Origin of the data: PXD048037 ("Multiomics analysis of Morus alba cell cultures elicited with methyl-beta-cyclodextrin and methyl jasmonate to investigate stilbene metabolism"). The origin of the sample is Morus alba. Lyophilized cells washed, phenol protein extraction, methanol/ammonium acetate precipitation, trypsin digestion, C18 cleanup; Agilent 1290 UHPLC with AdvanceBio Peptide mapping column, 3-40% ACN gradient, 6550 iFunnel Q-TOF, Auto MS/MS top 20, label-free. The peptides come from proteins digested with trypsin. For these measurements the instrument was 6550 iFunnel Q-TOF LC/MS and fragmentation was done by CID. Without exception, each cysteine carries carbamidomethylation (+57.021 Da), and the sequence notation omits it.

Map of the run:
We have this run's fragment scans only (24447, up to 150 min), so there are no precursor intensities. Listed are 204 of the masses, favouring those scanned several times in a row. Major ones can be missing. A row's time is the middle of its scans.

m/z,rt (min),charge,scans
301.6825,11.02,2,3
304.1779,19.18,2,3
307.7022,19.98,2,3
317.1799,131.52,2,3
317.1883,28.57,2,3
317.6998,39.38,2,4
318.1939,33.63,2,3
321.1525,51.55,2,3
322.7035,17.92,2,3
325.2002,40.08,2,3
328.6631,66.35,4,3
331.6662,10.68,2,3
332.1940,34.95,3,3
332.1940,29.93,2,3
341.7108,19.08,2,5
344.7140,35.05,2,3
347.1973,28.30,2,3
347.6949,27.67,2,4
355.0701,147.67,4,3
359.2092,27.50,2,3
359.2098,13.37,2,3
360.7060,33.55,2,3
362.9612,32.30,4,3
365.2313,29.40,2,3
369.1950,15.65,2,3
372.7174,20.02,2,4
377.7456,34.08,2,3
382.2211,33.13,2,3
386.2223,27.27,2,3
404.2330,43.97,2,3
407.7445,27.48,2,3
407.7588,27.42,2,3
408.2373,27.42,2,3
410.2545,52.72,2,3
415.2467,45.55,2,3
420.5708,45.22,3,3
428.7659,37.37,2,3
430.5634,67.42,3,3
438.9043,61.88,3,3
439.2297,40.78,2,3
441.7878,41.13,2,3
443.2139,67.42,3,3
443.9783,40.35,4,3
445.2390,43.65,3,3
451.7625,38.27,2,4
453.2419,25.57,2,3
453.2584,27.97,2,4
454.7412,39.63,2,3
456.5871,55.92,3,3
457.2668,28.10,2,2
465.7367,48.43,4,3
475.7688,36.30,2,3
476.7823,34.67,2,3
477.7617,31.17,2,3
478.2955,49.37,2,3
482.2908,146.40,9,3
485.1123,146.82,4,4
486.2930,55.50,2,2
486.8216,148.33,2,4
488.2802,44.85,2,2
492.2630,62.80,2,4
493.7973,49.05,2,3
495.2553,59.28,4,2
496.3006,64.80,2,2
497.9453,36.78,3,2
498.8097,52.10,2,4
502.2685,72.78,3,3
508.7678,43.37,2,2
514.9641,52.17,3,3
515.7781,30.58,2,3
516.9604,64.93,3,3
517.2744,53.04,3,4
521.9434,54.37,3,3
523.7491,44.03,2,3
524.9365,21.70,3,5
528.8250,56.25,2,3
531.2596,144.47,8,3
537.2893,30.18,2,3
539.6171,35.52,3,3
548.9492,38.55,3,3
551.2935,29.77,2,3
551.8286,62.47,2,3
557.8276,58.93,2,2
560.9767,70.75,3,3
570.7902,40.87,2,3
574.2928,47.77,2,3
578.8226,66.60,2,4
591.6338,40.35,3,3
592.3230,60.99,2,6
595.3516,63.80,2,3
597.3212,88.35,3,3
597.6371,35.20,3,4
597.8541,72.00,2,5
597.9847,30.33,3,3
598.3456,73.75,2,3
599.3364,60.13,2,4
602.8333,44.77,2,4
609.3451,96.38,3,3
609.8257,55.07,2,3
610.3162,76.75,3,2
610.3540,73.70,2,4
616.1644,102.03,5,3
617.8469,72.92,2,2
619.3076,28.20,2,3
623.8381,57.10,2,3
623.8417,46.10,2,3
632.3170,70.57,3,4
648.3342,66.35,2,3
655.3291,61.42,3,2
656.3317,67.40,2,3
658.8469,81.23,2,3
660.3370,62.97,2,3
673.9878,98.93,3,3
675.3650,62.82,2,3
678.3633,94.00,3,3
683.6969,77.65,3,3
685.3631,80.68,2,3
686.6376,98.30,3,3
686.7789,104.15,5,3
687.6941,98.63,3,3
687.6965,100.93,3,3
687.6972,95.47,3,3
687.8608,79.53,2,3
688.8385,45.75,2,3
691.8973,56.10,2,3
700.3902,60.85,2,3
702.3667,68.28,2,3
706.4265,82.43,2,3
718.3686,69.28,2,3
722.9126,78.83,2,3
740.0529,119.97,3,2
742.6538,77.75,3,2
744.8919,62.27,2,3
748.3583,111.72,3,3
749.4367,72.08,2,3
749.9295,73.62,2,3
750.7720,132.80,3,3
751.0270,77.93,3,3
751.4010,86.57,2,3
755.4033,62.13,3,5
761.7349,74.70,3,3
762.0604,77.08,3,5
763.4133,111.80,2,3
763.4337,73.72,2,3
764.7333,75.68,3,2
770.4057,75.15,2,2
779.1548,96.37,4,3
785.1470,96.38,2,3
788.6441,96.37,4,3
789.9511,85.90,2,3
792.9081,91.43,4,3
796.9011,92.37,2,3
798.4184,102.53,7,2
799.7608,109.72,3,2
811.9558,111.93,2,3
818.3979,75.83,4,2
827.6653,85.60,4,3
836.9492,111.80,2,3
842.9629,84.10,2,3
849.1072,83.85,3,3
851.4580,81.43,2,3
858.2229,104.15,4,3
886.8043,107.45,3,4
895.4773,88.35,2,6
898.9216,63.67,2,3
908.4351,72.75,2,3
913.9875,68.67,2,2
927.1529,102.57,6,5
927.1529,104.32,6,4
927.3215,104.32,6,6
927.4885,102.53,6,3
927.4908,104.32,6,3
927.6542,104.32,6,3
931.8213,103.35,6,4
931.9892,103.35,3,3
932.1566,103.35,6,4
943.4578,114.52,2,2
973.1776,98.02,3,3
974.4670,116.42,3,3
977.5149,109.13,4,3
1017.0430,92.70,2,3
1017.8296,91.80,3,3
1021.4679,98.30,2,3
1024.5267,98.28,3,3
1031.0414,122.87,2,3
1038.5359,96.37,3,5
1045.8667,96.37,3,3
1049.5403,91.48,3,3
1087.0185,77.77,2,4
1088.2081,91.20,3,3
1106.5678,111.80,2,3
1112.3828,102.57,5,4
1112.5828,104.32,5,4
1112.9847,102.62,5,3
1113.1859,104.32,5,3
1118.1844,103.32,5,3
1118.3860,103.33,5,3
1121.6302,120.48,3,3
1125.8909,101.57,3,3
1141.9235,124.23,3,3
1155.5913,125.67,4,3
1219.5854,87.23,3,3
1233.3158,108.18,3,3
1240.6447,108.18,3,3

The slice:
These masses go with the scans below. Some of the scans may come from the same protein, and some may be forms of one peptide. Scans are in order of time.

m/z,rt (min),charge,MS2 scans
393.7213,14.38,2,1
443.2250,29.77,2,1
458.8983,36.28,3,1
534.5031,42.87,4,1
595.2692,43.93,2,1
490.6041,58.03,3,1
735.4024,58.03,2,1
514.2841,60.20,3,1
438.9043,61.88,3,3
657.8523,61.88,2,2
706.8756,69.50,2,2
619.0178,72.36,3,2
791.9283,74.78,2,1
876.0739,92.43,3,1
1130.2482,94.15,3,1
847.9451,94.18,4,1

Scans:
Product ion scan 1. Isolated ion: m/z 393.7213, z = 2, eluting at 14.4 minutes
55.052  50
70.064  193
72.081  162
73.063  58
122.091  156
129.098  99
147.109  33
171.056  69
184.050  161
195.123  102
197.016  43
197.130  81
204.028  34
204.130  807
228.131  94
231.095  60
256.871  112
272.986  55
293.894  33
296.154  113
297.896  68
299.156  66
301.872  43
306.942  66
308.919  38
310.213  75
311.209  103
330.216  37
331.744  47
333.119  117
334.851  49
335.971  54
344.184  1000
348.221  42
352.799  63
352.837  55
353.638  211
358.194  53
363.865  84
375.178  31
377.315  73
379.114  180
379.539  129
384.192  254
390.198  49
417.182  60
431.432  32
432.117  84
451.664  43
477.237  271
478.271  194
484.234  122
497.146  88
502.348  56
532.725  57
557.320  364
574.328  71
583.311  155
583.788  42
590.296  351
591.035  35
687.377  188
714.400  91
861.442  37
Assignment: VPISADGK [good, 90%]
Source protein: Late embryogenesis abundant protein LEA-2 subgroup domain-containing protein (L484_018829, W9SE39, Morus notabilis)
Ion assignments: 390.198 y4+ | 477.237 y5+ +S | 687.377 y7+ +PI | 344.184 y7++ | 197.130 b2+ +VP | 310.213 b3+ +I | 583.311 b6+ +SAD | 70.064 imm. P | 72.081 imm. V

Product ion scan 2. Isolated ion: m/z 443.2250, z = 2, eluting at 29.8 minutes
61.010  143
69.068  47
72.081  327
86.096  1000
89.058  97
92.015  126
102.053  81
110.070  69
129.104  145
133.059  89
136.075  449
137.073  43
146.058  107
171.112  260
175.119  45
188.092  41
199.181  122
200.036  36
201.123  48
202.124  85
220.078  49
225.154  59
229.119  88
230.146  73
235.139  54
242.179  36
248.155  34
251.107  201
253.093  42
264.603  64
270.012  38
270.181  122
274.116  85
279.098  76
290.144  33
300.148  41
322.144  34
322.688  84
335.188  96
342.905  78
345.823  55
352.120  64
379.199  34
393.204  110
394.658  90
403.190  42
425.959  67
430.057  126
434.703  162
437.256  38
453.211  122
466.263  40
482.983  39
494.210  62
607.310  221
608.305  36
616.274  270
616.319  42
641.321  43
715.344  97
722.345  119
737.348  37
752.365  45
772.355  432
Assignment: IGVYYDR [firm, 99%]
Source protein: Late embryogenesis abundant protein LEA-2 subgroup domain-containing protein (L484_018829, W9SE39, Morus notabilis)
Ion assignments: 175.119 y1+ +R | 290.144 y2+ +D | 453.211 y3+ +Y | 616.274 y4+ +Y | 715.344 y5+ +V | 772.355 y6+ +G | 171.112 b2+ +IG | 270.181 b3+ +V | 279.098 internal YD | 72.081 imm. V | 86.096 imm. L/I | 136.075 imm. Y

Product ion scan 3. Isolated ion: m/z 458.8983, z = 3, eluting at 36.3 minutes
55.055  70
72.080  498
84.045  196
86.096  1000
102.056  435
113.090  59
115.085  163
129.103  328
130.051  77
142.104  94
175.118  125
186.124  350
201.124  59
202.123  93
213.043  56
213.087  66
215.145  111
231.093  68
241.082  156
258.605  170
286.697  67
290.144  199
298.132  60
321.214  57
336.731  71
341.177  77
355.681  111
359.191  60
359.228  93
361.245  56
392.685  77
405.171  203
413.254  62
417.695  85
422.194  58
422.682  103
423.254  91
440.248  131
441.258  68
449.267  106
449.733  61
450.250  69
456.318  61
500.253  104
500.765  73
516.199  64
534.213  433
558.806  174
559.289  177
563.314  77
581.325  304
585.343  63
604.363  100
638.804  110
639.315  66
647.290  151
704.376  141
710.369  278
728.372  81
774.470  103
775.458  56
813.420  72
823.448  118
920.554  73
Assignment: EEVKIEIEDDR [firm, 99%]
Source protein: SHSP domain-containing protein (L484_000756, W9R7P7, Morus notabilis)
Ion assignments: 175.118 y1+ +R | 290.144 y2+ +D | 405.171 y3+ +D | 534.213 y4+ +E | 647.290 y5+ +I | 728.372 b6+ | 516.199 y4-H2O+ | 258.605 y4-H2O++ | 500.253 y8-H2O++ | 241.082 b2-H2O+ | 581.325 b5-H2O+ | 710.369 b6-H2O+ | 823.448 b7-H2O+ | 102.056 a1+ | 231.093 a2+ | 72.080 imm. V | 84.045 imm. E-H2O | 86.096 imm. L/I

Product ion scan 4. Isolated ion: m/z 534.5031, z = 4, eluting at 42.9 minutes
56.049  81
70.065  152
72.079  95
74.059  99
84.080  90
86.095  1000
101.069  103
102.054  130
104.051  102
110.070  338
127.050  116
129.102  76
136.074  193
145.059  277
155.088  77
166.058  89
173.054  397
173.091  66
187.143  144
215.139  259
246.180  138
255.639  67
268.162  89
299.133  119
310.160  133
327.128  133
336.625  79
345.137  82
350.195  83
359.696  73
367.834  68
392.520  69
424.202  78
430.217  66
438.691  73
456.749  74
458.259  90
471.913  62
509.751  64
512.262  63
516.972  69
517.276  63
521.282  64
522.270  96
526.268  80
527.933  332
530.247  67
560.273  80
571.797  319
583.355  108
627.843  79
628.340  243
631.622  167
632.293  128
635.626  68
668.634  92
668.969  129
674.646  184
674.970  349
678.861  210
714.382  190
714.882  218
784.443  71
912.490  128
Assignment: IETGHQDTVHGIAMDYYGK [good, 90%]
Source protein: Protein SEC13-like protein (L484_006848, W9R5V5, Morus notabilis)
Ion assignments: 74.059 y1++ +K | 631.622 y17+++ | 674.646 y18+++ +E | 392.520 b11+++ | 430.217 b12+++ +I | 129.102 y1-H2O+ | 215.139 a2+ | 530.247 precursor-NH3++++ | 72.079 imm. V | 84.080 imm. K-NH3 | 86.095 imm. L/I | 102.054 imm. E | 104.051 imm. M | 110.070 imm. H | 136.074 imm. Y

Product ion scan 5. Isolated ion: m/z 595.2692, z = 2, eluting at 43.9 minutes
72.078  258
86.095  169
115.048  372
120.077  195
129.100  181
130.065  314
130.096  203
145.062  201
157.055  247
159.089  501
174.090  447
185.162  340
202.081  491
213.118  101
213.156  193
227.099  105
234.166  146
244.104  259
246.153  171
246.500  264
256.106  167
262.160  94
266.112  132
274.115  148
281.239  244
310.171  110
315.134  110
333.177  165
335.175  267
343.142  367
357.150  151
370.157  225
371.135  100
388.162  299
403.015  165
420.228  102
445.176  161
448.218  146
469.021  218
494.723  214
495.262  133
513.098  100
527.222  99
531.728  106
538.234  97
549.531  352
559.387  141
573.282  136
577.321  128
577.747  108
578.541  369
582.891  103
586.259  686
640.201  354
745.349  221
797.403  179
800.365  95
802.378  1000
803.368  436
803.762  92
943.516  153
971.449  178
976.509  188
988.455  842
Assignment: NSWGPEWGEK [good, 90%]
Source protein: Vignain (L484_018940, W9RJW0, Morus notabilis)
Ion assignments: 333.177 y3+ +GEK | 745.349 y6+ +PEW | 802.378 y7+ +G | 988.455 y8+ +W | 494.723 y8++ | 202.081 b2+ +NS | 388.162 b3+ +W | 445.176 b4+ +G | 370.157 b3-H2O+ | 371.135 b3-NH3+ | 174.090 a2+ | 586.259 precursor-H2O++ | 159.089 imm. W

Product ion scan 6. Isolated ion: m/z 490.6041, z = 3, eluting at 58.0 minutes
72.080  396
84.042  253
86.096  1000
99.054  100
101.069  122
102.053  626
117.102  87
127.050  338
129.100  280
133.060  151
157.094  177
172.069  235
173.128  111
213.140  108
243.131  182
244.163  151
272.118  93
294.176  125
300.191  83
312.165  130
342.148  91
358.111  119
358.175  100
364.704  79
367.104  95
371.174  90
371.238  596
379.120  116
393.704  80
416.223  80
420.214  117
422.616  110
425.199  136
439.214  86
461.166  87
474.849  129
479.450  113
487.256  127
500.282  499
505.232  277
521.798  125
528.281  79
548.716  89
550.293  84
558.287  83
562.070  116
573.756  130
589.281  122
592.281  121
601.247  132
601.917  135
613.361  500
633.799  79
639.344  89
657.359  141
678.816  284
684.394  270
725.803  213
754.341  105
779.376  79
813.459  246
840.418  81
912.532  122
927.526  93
Assignment: GNSVVTVEALEPVR [firm, 99%]
Source protein: Small nuclear ribonucleoprotein G (L484_019147, W9RGQ3, Morus notabilis)
Ion assignments: 371.238 y3+ +PVR | 500.282 y4+ +E | 613.361 y5+ +L | 684.394 y6+ +A | 813.459 y7+ +E | 912.532 y8+ +V | 172.069 b2+ +GN | 358.175 b4+ +SV | 558.287 b6+ +VT | 657.359 b7+ +V | 639.344 b7-H2O+ | 840.418 b9-NH3+ | 300.191 internal VVT | 72.080 imm. V | 86.096 imm. L/I | 102.053 imm. E

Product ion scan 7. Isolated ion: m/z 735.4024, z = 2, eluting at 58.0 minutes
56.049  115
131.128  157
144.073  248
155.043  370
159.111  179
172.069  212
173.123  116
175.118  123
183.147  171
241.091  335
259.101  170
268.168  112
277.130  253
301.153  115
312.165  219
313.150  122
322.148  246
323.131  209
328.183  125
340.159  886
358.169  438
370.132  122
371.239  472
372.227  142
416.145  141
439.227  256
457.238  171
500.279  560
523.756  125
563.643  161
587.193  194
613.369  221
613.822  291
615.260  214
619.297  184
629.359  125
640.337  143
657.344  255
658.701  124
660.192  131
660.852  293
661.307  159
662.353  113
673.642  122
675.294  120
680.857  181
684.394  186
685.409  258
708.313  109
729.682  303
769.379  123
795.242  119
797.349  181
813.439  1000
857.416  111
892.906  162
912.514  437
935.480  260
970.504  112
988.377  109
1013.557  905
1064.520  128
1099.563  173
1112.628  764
The same neutral mass as scan 6, in a different charge state and at about the same time. Shared peaks include that scan's b2+, b4+, b7+, y3+, y4+, y5+, y6+ and y8+.
Assignment: GNSVVTVEALEPVR [firm, 99%]
Source protein: Small nuclear ribonucleoprotein G (L484_019147, W9RGQ3, Morus notabilis)
Ion assignments: 175.118 y1+ +R | 371.239 y3+ +PV | 500.279 y4+ +E | 613.369 y5+ +L | 684.394 y6+ +A | 813.439 y7+ +E | 912.514 y8+ +V | 1013.557 y9+ +T | 1112.628 y10+ +V | 172.069 b2+ +GN | 259.101 b3+ +S | 358.169 b4+ +V | 457.238 b5+ +V | 657.344 b7+ +TV | 857.416 b9+ +EA | 970.504 b10+ +L | 1099.563 b11+ +E | 155.043 b2-NH3+ | 241.091 b3-H2O+ | 340.159 b4-H2O+ | 439.227 b5-H2O+ | 640.337 b7-NH3+ | 769.379 b8-NH3+ | 629.359 a7+

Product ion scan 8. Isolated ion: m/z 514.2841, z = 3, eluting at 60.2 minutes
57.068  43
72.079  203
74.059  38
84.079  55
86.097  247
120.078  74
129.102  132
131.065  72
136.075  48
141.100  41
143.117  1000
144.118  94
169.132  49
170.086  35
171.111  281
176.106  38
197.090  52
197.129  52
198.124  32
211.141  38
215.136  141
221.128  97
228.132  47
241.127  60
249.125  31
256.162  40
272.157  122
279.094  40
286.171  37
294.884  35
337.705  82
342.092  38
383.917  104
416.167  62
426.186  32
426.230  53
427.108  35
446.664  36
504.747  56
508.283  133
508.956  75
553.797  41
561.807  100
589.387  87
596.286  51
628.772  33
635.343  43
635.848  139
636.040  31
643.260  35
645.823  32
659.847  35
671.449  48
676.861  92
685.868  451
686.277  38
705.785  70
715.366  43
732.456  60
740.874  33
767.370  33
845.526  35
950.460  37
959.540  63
Assignment: AVTFYDLGSAAGLKK [good, 90%]
Source protein: Elongation factor 1-delta (L484_005497, W9RY62, Morus notabilis)
Ion assignments: 74.059 y1++ +K | 337.705 y7++ | 959.540 y10+ +DLG | 561.807 y11++ +Y | 635.343 y12++ +F | 685.868 y13++ +T | 171.111 b2+ +AV | 272.157 b3+ +T | 129.102 y1-H2O+ | 676.861 y13-H2O++ | 143.117 a2+ | 508.283 precursor-H2O+++ | 279.094 internal YD | 72.079 imm. V | 84.079 imm. K-NH3 | 86.097 imm. L/I | 120.078 imm. F | 136.075 imm. Y | 144.118 a2+ M+1

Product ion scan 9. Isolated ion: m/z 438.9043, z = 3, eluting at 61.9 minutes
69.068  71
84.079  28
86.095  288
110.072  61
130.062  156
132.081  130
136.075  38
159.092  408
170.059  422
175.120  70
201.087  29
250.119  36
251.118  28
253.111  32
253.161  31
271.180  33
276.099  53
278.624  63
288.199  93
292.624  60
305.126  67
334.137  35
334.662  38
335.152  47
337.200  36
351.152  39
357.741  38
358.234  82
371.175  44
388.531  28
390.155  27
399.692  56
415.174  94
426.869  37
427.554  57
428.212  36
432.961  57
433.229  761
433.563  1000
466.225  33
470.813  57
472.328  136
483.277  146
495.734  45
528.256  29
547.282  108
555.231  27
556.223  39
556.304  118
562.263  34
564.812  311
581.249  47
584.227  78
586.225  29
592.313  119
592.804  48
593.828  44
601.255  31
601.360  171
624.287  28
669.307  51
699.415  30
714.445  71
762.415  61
Assignment: WYNHIEALLR [firm, 99%]
Source protein: Elongation factor 1-delta (L484_005497, W9RY62, Morus notabilis)
Ion assignments: 175.120 y1+ +R | 288.199 y2+ +L | 472.328 y4+ +AL | 601.360 y5+ +E | 714.445 y6+ +I | 483.277 y8++ +NH | 564.812 y9++ +Y | 601.255 b4+ | 271.180 y2-NH3+ | 556.304 y9-NH3++ | 584.227 b4-NH3+ | 433.229 precursor-NH3+++ | 201.087 internal EA | 415.174 internal YNH | 528.256 internal YNHI | 86.095 imm. L/I | 110.072 imm. H | 136.075 imm. Y | 159.092 imm. W | 433.563 precursor-NH3+++ M+1

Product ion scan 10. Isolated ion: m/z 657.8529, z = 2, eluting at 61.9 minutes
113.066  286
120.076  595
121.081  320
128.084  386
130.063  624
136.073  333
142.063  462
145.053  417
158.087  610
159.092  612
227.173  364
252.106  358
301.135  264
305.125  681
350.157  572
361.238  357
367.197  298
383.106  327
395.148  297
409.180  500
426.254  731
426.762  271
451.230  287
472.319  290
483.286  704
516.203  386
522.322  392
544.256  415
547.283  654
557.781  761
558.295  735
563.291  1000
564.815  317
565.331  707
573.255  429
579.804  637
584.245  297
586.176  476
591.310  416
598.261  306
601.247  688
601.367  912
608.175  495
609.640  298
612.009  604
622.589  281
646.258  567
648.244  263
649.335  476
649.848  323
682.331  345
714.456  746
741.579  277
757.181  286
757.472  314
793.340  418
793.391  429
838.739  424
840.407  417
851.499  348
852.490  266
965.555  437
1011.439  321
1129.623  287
Same neutral mass as scan 9, in a different charge state and at about the same time. The peaks in common include that scan's b4+, y4+, y5+, y6+, y8++ and y9++.
Assignment: WYNHIEALLR [firm, 99%]
Source protein: Elongation factor 1-delta (L484_005497, W9RY62, Morus notabilis)
Ion assignments: 472.319 y4+ | 601.367 y5+ +E | 714.456 y6+ +I | 851.499 y7+ +H | 426.254 y7++ | 965.555 y8+ +N | 483.286 y8++ | 564.815 y9++ +Y | 350.157 b2+ +WY | 601.247 b4+ +NH | 573.255 a4+ | 649.335 precursor-NH3++ | 451.230 internal HIEA | 136.073 imm. Y | 159.092 imm. W

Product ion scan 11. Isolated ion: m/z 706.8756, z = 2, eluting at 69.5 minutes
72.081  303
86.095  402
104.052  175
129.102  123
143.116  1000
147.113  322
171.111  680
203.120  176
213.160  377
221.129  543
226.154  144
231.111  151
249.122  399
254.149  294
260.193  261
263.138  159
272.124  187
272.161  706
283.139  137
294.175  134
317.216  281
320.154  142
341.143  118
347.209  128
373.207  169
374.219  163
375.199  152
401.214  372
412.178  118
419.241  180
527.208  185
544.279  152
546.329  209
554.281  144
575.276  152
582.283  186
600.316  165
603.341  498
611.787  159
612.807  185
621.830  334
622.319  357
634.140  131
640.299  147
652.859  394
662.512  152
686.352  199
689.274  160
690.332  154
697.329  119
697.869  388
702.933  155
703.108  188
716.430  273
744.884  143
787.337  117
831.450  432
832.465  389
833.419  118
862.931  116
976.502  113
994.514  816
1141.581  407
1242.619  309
Against scan 8, the neutral mass is about 128.09 Da lighter. Recurring here: scan 8's b2+ and b3+. Shifted by that mass, divided by the ion's charge: that scan's y10+ to 831.450 (y9+ here), y13++ to 621.830 (y12++ here).
Assignment: AVTFYDLGSAAGLK [firm, 99%]
Source protein: Elongation factor 1-delta (L484_005497, W9RY62, Morus notabilis)
Ion assignments: 147.113 y1+ +K | 260.193 y2+ +L | 317.216 y3+ +G | 546.329 y6+ +SAA | 603.341 y7+ +G | 716.430 y8+ +L | 831.450 y9+ +D | 994.514 y10+ +Y | 1141.581 y11+ +F | 1242.619 y12+ +T | 621.830 y12++ | 171.111 b2+ +AV | 272.161 b3+ +T | 582.283 b5+ +FY | 697.329 b6+ +D | 129.102 y1-H2O+ | 976.502 y10-H2O+ | 612.807 y12-H2O++ | 254.149 b3-H2O+ | 401.214 b4-H2O+ | 143.116 a2+ | 697.869 precursor-H2O++ | 221.129 internal TF-CO | 231.111 internal TF-H2O | 249.122 internal TF | 527.208 internal TFYD | 72.081 imm. V | 86.095 imm. L/I

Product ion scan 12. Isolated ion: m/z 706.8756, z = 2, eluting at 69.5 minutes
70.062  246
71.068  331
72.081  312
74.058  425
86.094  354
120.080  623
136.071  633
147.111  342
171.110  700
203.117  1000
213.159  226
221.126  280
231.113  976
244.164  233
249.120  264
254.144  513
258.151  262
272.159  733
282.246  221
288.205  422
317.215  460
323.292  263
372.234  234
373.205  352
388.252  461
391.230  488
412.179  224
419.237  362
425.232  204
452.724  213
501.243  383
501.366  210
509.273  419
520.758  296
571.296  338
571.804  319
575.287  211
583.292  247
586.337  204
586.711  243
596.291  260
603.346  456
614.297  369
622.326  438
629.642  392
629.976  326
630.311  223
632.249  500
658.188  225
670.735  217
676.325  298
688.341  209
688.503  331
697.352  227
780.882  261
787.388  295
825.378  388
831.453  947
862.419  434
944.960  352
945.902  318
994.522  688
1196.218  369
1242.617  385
The same precursor as scan 11 and at about the same time. Recurring here: that scan's b2+, b3+, y1+, y3+, y7+, y9+, y10+ and y12+.
Assignment: AVTFYDLGSAAGLK [firm, 99%]
Source protein: Elongation factor 1-delta (L484_005497, W9RY62, Morus notabilis)
Ion assignments: 147.111 y1+ +K | 317.215 y3+ +GL | 388.252 y4+ +A | 603.346 y7+ +GSA | 831.453 y9+ +DL | 994.522 y10+ +Y | 571.296 y11++ +F | 1242.617 y12+ +T | 171.110 b2+ +AV | 272.159 b3+ +T | 419.237 b4+ +F | 254.144 b3-H2O+ | 244.164 a3+ | 391.230 a4+ | 72.081 imm. V | 86.094 imm. L/I | 120.080 imm. F

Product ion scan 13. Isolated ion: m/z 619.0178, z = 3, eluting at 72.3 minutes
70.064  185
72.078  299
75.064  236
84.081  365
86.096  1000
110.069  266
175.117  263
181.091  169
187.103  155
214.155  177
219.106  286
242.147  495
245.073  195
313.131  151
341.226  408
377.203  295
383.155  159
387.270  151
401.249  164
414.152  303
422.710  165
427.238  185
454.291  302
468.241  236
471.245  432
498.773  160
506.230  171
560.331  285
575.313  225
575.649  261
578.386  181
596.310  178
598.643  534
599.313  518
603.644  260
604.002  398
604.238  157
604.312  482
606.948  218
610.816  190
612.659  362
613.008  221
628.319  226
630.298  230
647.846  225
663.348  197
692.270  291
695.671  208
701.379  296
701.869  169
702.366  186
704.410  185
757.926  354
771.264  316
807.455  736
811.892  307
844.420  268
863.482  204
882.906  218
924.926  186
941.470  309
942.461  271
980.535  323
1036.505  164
Assignment: IQVIPLHLPPGDASIER [firm, 99%]
Source protein: Far upstream element-binding protein 2 (L484_019523, W9R3G4, Morus notabilis)
Ion assignments: 175.117 y1+ +R | 575.313 y5+ | 844.420 y8+ +PGD | 422.710 y8++ | 941.470 y9+ +P | 471.245 y9++ | 596.310 y11++ +HL | 701.379 y13++ +PL | 757.926 y14++ +I | 807.455 y15++ +V | 242.147 b2+ +IQ | 401.249 b7++ | 214.155 a2+ | 613.008 precursor-H2O+++ | 70.064 imm. P | 72.078 imm. V | 86.096 imm. L/I | 110.069 imm. H

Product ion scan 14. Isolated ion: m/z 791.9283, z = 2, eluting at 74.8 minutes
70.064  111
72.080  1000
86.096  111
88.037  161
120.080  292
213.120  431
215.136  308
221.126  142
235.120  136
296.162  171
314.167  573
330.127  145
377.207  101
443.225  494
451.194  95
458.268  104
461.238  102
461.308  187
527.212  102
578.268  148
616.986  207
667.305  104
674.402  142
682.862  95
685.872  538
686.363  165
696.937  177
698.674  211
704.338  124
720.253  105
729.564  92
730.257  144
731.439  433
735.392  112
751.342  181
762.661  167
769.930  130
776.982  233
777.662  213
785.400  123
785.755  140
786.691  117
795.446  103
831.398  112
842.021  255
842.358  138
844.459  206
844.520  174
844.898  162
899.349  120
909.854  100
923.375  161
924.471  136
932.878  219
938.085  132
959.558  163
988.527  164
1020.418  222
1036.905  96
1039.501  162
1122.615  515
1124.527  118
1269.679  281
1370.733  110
Relative to scan 8, this peptide measures about 42.01 Da heavier. The peaks in common include that scan's y10+ and y13++. Moved by the same mass: that scan's b2+ to 213.120, b3+ to 314.167.
Assignment: [+42.0106]-AVTFYDLGSAAGLKK [firm, 99%]
Source protein: Elongation factor 1-delta (L484_005497, W9RY62, Morus notabilis)
Ion assignments: 731.439 y8+ | 844.520 y9+ +L | 959.558 y10+ +D | 1122.615 y11+ +Y | 1269.679 y12+ +F | 1370.733 y13+ +T | 685.872 y13++ | 735.392 y14++ +V | 213.120 b2+ +[+42.0106]-AV | 314.167 b3+ +T | 461.238 b4+ +F | 296.162 b3-H2O+ | 443.225 b4-H2O+ | 527.212 internal TFYD | 72.080 imm. V | 86.096 imm. L/I | 120.080 imm. F

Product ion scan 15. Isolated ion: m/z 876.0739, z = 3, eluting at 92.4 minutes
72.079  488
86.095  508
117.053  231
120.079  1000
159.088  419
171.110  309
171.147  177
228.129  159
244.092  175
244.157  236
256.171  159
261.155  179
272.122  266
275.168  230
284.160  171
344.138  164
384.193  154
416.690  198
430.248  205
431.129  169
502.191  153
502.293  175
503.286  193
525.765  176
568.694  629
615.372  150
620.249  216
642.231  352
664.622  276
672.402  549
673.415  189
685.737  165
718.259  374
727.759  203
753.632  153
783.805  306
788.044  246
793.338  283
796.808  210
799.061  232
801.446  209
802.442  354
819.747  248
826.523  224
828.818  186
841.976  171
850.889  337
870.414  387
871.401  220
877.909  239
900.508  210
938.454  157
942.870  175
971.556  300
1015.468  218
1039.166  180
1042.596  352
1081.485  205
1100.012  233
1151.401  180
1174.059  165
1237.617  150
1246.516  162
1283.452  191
Assignment: DQGNCGSCWAFSTIAAVEGINQIK [good, 90%]
Source protein: Vignain (L484_018940, W9RJW0, Morus notabilis)
Ion assignments: 502.293 y4+ | 615.372 y5+ +I | 672.402 y6+ +G | 801.446 y7+ +E | 900.508 y8+ +V | 971.556 y9+ +A | 1042.596 y10+ +A | 244.092 b2+ +DQ | 1283.452 b11+ | 72.079 imm. V | 86.095 imm. L/I | 120.079 imm. F

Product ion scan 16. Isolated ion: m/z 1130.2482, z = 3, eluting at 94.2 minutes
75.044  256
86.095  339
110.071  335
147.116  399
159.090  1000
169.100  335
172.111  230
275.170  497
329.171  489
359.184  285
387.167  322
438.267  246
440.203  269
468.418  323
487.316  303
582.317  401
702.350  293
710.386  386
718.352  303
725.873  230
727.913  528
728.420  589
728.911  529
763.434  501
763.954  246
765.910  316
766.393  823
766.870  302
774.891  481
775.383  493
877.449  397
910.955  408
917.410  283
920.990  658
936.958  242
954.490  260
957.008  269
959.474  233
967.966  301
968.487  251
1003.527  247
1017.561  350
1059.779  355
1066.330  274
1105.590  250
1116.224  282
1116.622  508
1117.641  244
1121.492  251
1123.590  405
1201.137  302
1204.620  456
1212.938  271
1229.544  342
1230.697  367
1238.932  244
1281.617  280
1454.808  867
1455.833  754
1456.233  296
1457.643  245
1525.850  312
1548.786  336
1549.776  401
Assignment: IDQAHPVGVTSVSWAPSMAPGALVGSGLTDLVQK [tentative, 60%]
Source protein: Protein SEC13-like protein (L484_006848, W9R5V5, Morus notabilis), if the peptide is right
Ion assignments: 275.170 y2+ +QK | 487.316 y4+ +LV | 1017.561 y10+ | 1116.622 y11+ +V | 1454.808 y15+ | 727.913 y15++ | 1525.850 y16+ +A | 763.434 y16++ | 920.990 y19++ +PSM | 1204.620 b12+ | 1548.786 b15+ +SWA | 774.891 b15++ | 967.966 b19++ | 766.393 b15-NH3++ | 959.474 b19-NH3++ | 387.167 internal APSM | 438.267 internal PGALV | 86.095 imm. L/I | 110.071 imm. H | 159.090 imm. W | 728.420 y15++ M+1 | 1549.776 b15+ M+1

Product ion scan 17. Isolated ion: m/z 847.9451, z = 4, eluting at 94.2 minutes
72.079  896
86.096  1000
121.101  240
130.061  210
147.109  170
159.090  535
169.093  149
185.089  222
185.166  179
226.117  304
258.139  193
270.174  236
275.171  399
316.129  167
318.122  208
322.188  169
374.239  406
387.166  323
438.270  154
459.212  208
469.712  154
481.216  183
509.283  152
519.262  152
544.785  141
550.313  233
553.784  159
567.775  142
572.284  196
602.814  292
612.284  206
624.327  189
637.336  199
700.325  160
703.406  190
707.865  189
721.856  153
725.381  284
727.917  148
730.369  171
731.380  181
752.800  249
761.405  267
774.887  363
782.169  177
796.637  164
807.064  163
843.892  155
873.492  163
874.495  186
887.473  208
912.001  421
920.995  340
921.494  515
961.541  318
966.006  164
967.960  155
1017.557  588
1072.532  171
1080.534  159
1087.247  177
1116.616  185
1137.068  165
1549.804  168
Assignment: IDQAHPVGVTSVSWAPSMAPGALVGSGLTDLVQK [good, 90%]
Source protein: Protein SEC13-like protein (L484_006848, W9R5V5, Morus notabilis)
Ion assignments: 275.171 y2+ +QK | 374.239 y3+ +V | 703.406 y6+ +TDL | 873.492 y8+ +GL | 1017.557 y10+ +GS | 509.283 y10++ | 1116.616 y11+ +V | 727.917 y15++ | 920.995 y19++ | 761.405 b7+ | 602.814 b12++ | 774.887 b15++ +SWA | 967.960 b19++ | 1080.534 b22++ +PGA | 1137.068 b23++ +L | 550.313 y11-NH3++ | 912.001 y19-H2O++ | 637.336 b13-H2O++ | 730.369 b14-H2O++ | 226.117 internal APG | 316.129 internal PSM | 387.166 internal APSM | 438.270 internal PGALV | 72.079 imm. V | 86.096 imm. L/I | 159.090 imm. W | 921.494 y19++ M+1

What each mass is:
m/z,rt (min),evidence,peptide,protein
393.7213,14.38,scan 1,VPISADGK,Late embryogenesis abundant protein LEA-2 subgroup domain-containing protein (W9SE39)
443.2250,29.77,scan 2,IGVYYDR,Late embryogenesis abundant protein LEA-2 subgroup domain-containing protein (W9SE39)
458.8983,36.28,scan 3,EEVKIEIEDDR,SHSP domain-containing protein (W9R7P7)
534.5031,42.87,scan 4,IETGHQDTVHGIAMDYYGK,Protein SEC13-like protein (W9R5V5)
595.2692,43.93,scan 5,NSWGPEWGEK,Vignain (W9RJW0)
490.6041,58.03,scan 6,GNSVVTVEALEPVR,Small nuclear ribonucleoprotein G (W9RGQ3)
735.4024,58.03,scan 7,GNSVVTVEALEPVR,Small nuclear ribonucleoprotein G (W9RGQ3)
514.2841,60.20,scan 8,AVTFYDLGSAAGLKK,Elongation factor 1-delta (W9RY62)
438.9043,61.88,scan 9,WYNHIEALLR,Elongation factor 1-delta (W9RY62)
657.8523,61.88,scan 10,WYNHIEALLR,Elongation factor 1-delta (W9RY62)
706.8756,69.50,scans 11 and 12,AVTFYDLGSAAGLK,Elongation factor 1-delta (W9RY62)
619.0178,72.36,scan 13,IQVIPLHLPPGDASIER,Far upstream element-binding protein 2 (W9R3G4)
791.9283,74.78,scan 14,[+42.0106]-AVTFYDLGSAAGLKK,Elongation factor 1-delta (W9RY62)
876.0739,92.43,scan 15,DQGNCGSCWAFSTIAAVEGINQIK,Vignain (W9RJW0)
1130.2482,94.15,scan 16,IDQAHPVGVTSVSWAPSMAPGALVGSGLTDLVQK (uncertain),"Protein SEC13-like protein (W9R5V5), if the peptide is right"
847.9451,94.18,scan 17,IDQAHPVGVTSVSWAPSMAPGALVGSGLTDLVQK,Protein SEC13-like protein (W9R5V5)

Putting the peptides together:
- Scans 1 and 2: 2 peptides of Late embryogenesis abundant protein LEA-2 subgroup domain-containing protein (L484_018829, W9SE39, Morus notabilis). These scans cover residues 190-196 and 287-294 of its 309 residues.
- Scans 4 and 17: 2 peptides of Protein SEC13-like protein (L484_006848, W9R5V5, Morus notabilis). These scans cover residues 6-24 and 145-178 of its 302 residues. Scan 16 may belong here too.
- Scans 5 and 15: 2 peptides of Vignain (L484_018940, W9RJW0, Morus notabilis). These scans cover residues 145-168 and 309-318 of its 362 residues.
- Scans 8, 9, 10, 11, 12 and 14: 3 peptides of Elongation factor 1-delta (L484_005497, W9RY62, Morus notabilis). These scans cover residues 2-16 and 57-66 of its 241 residues.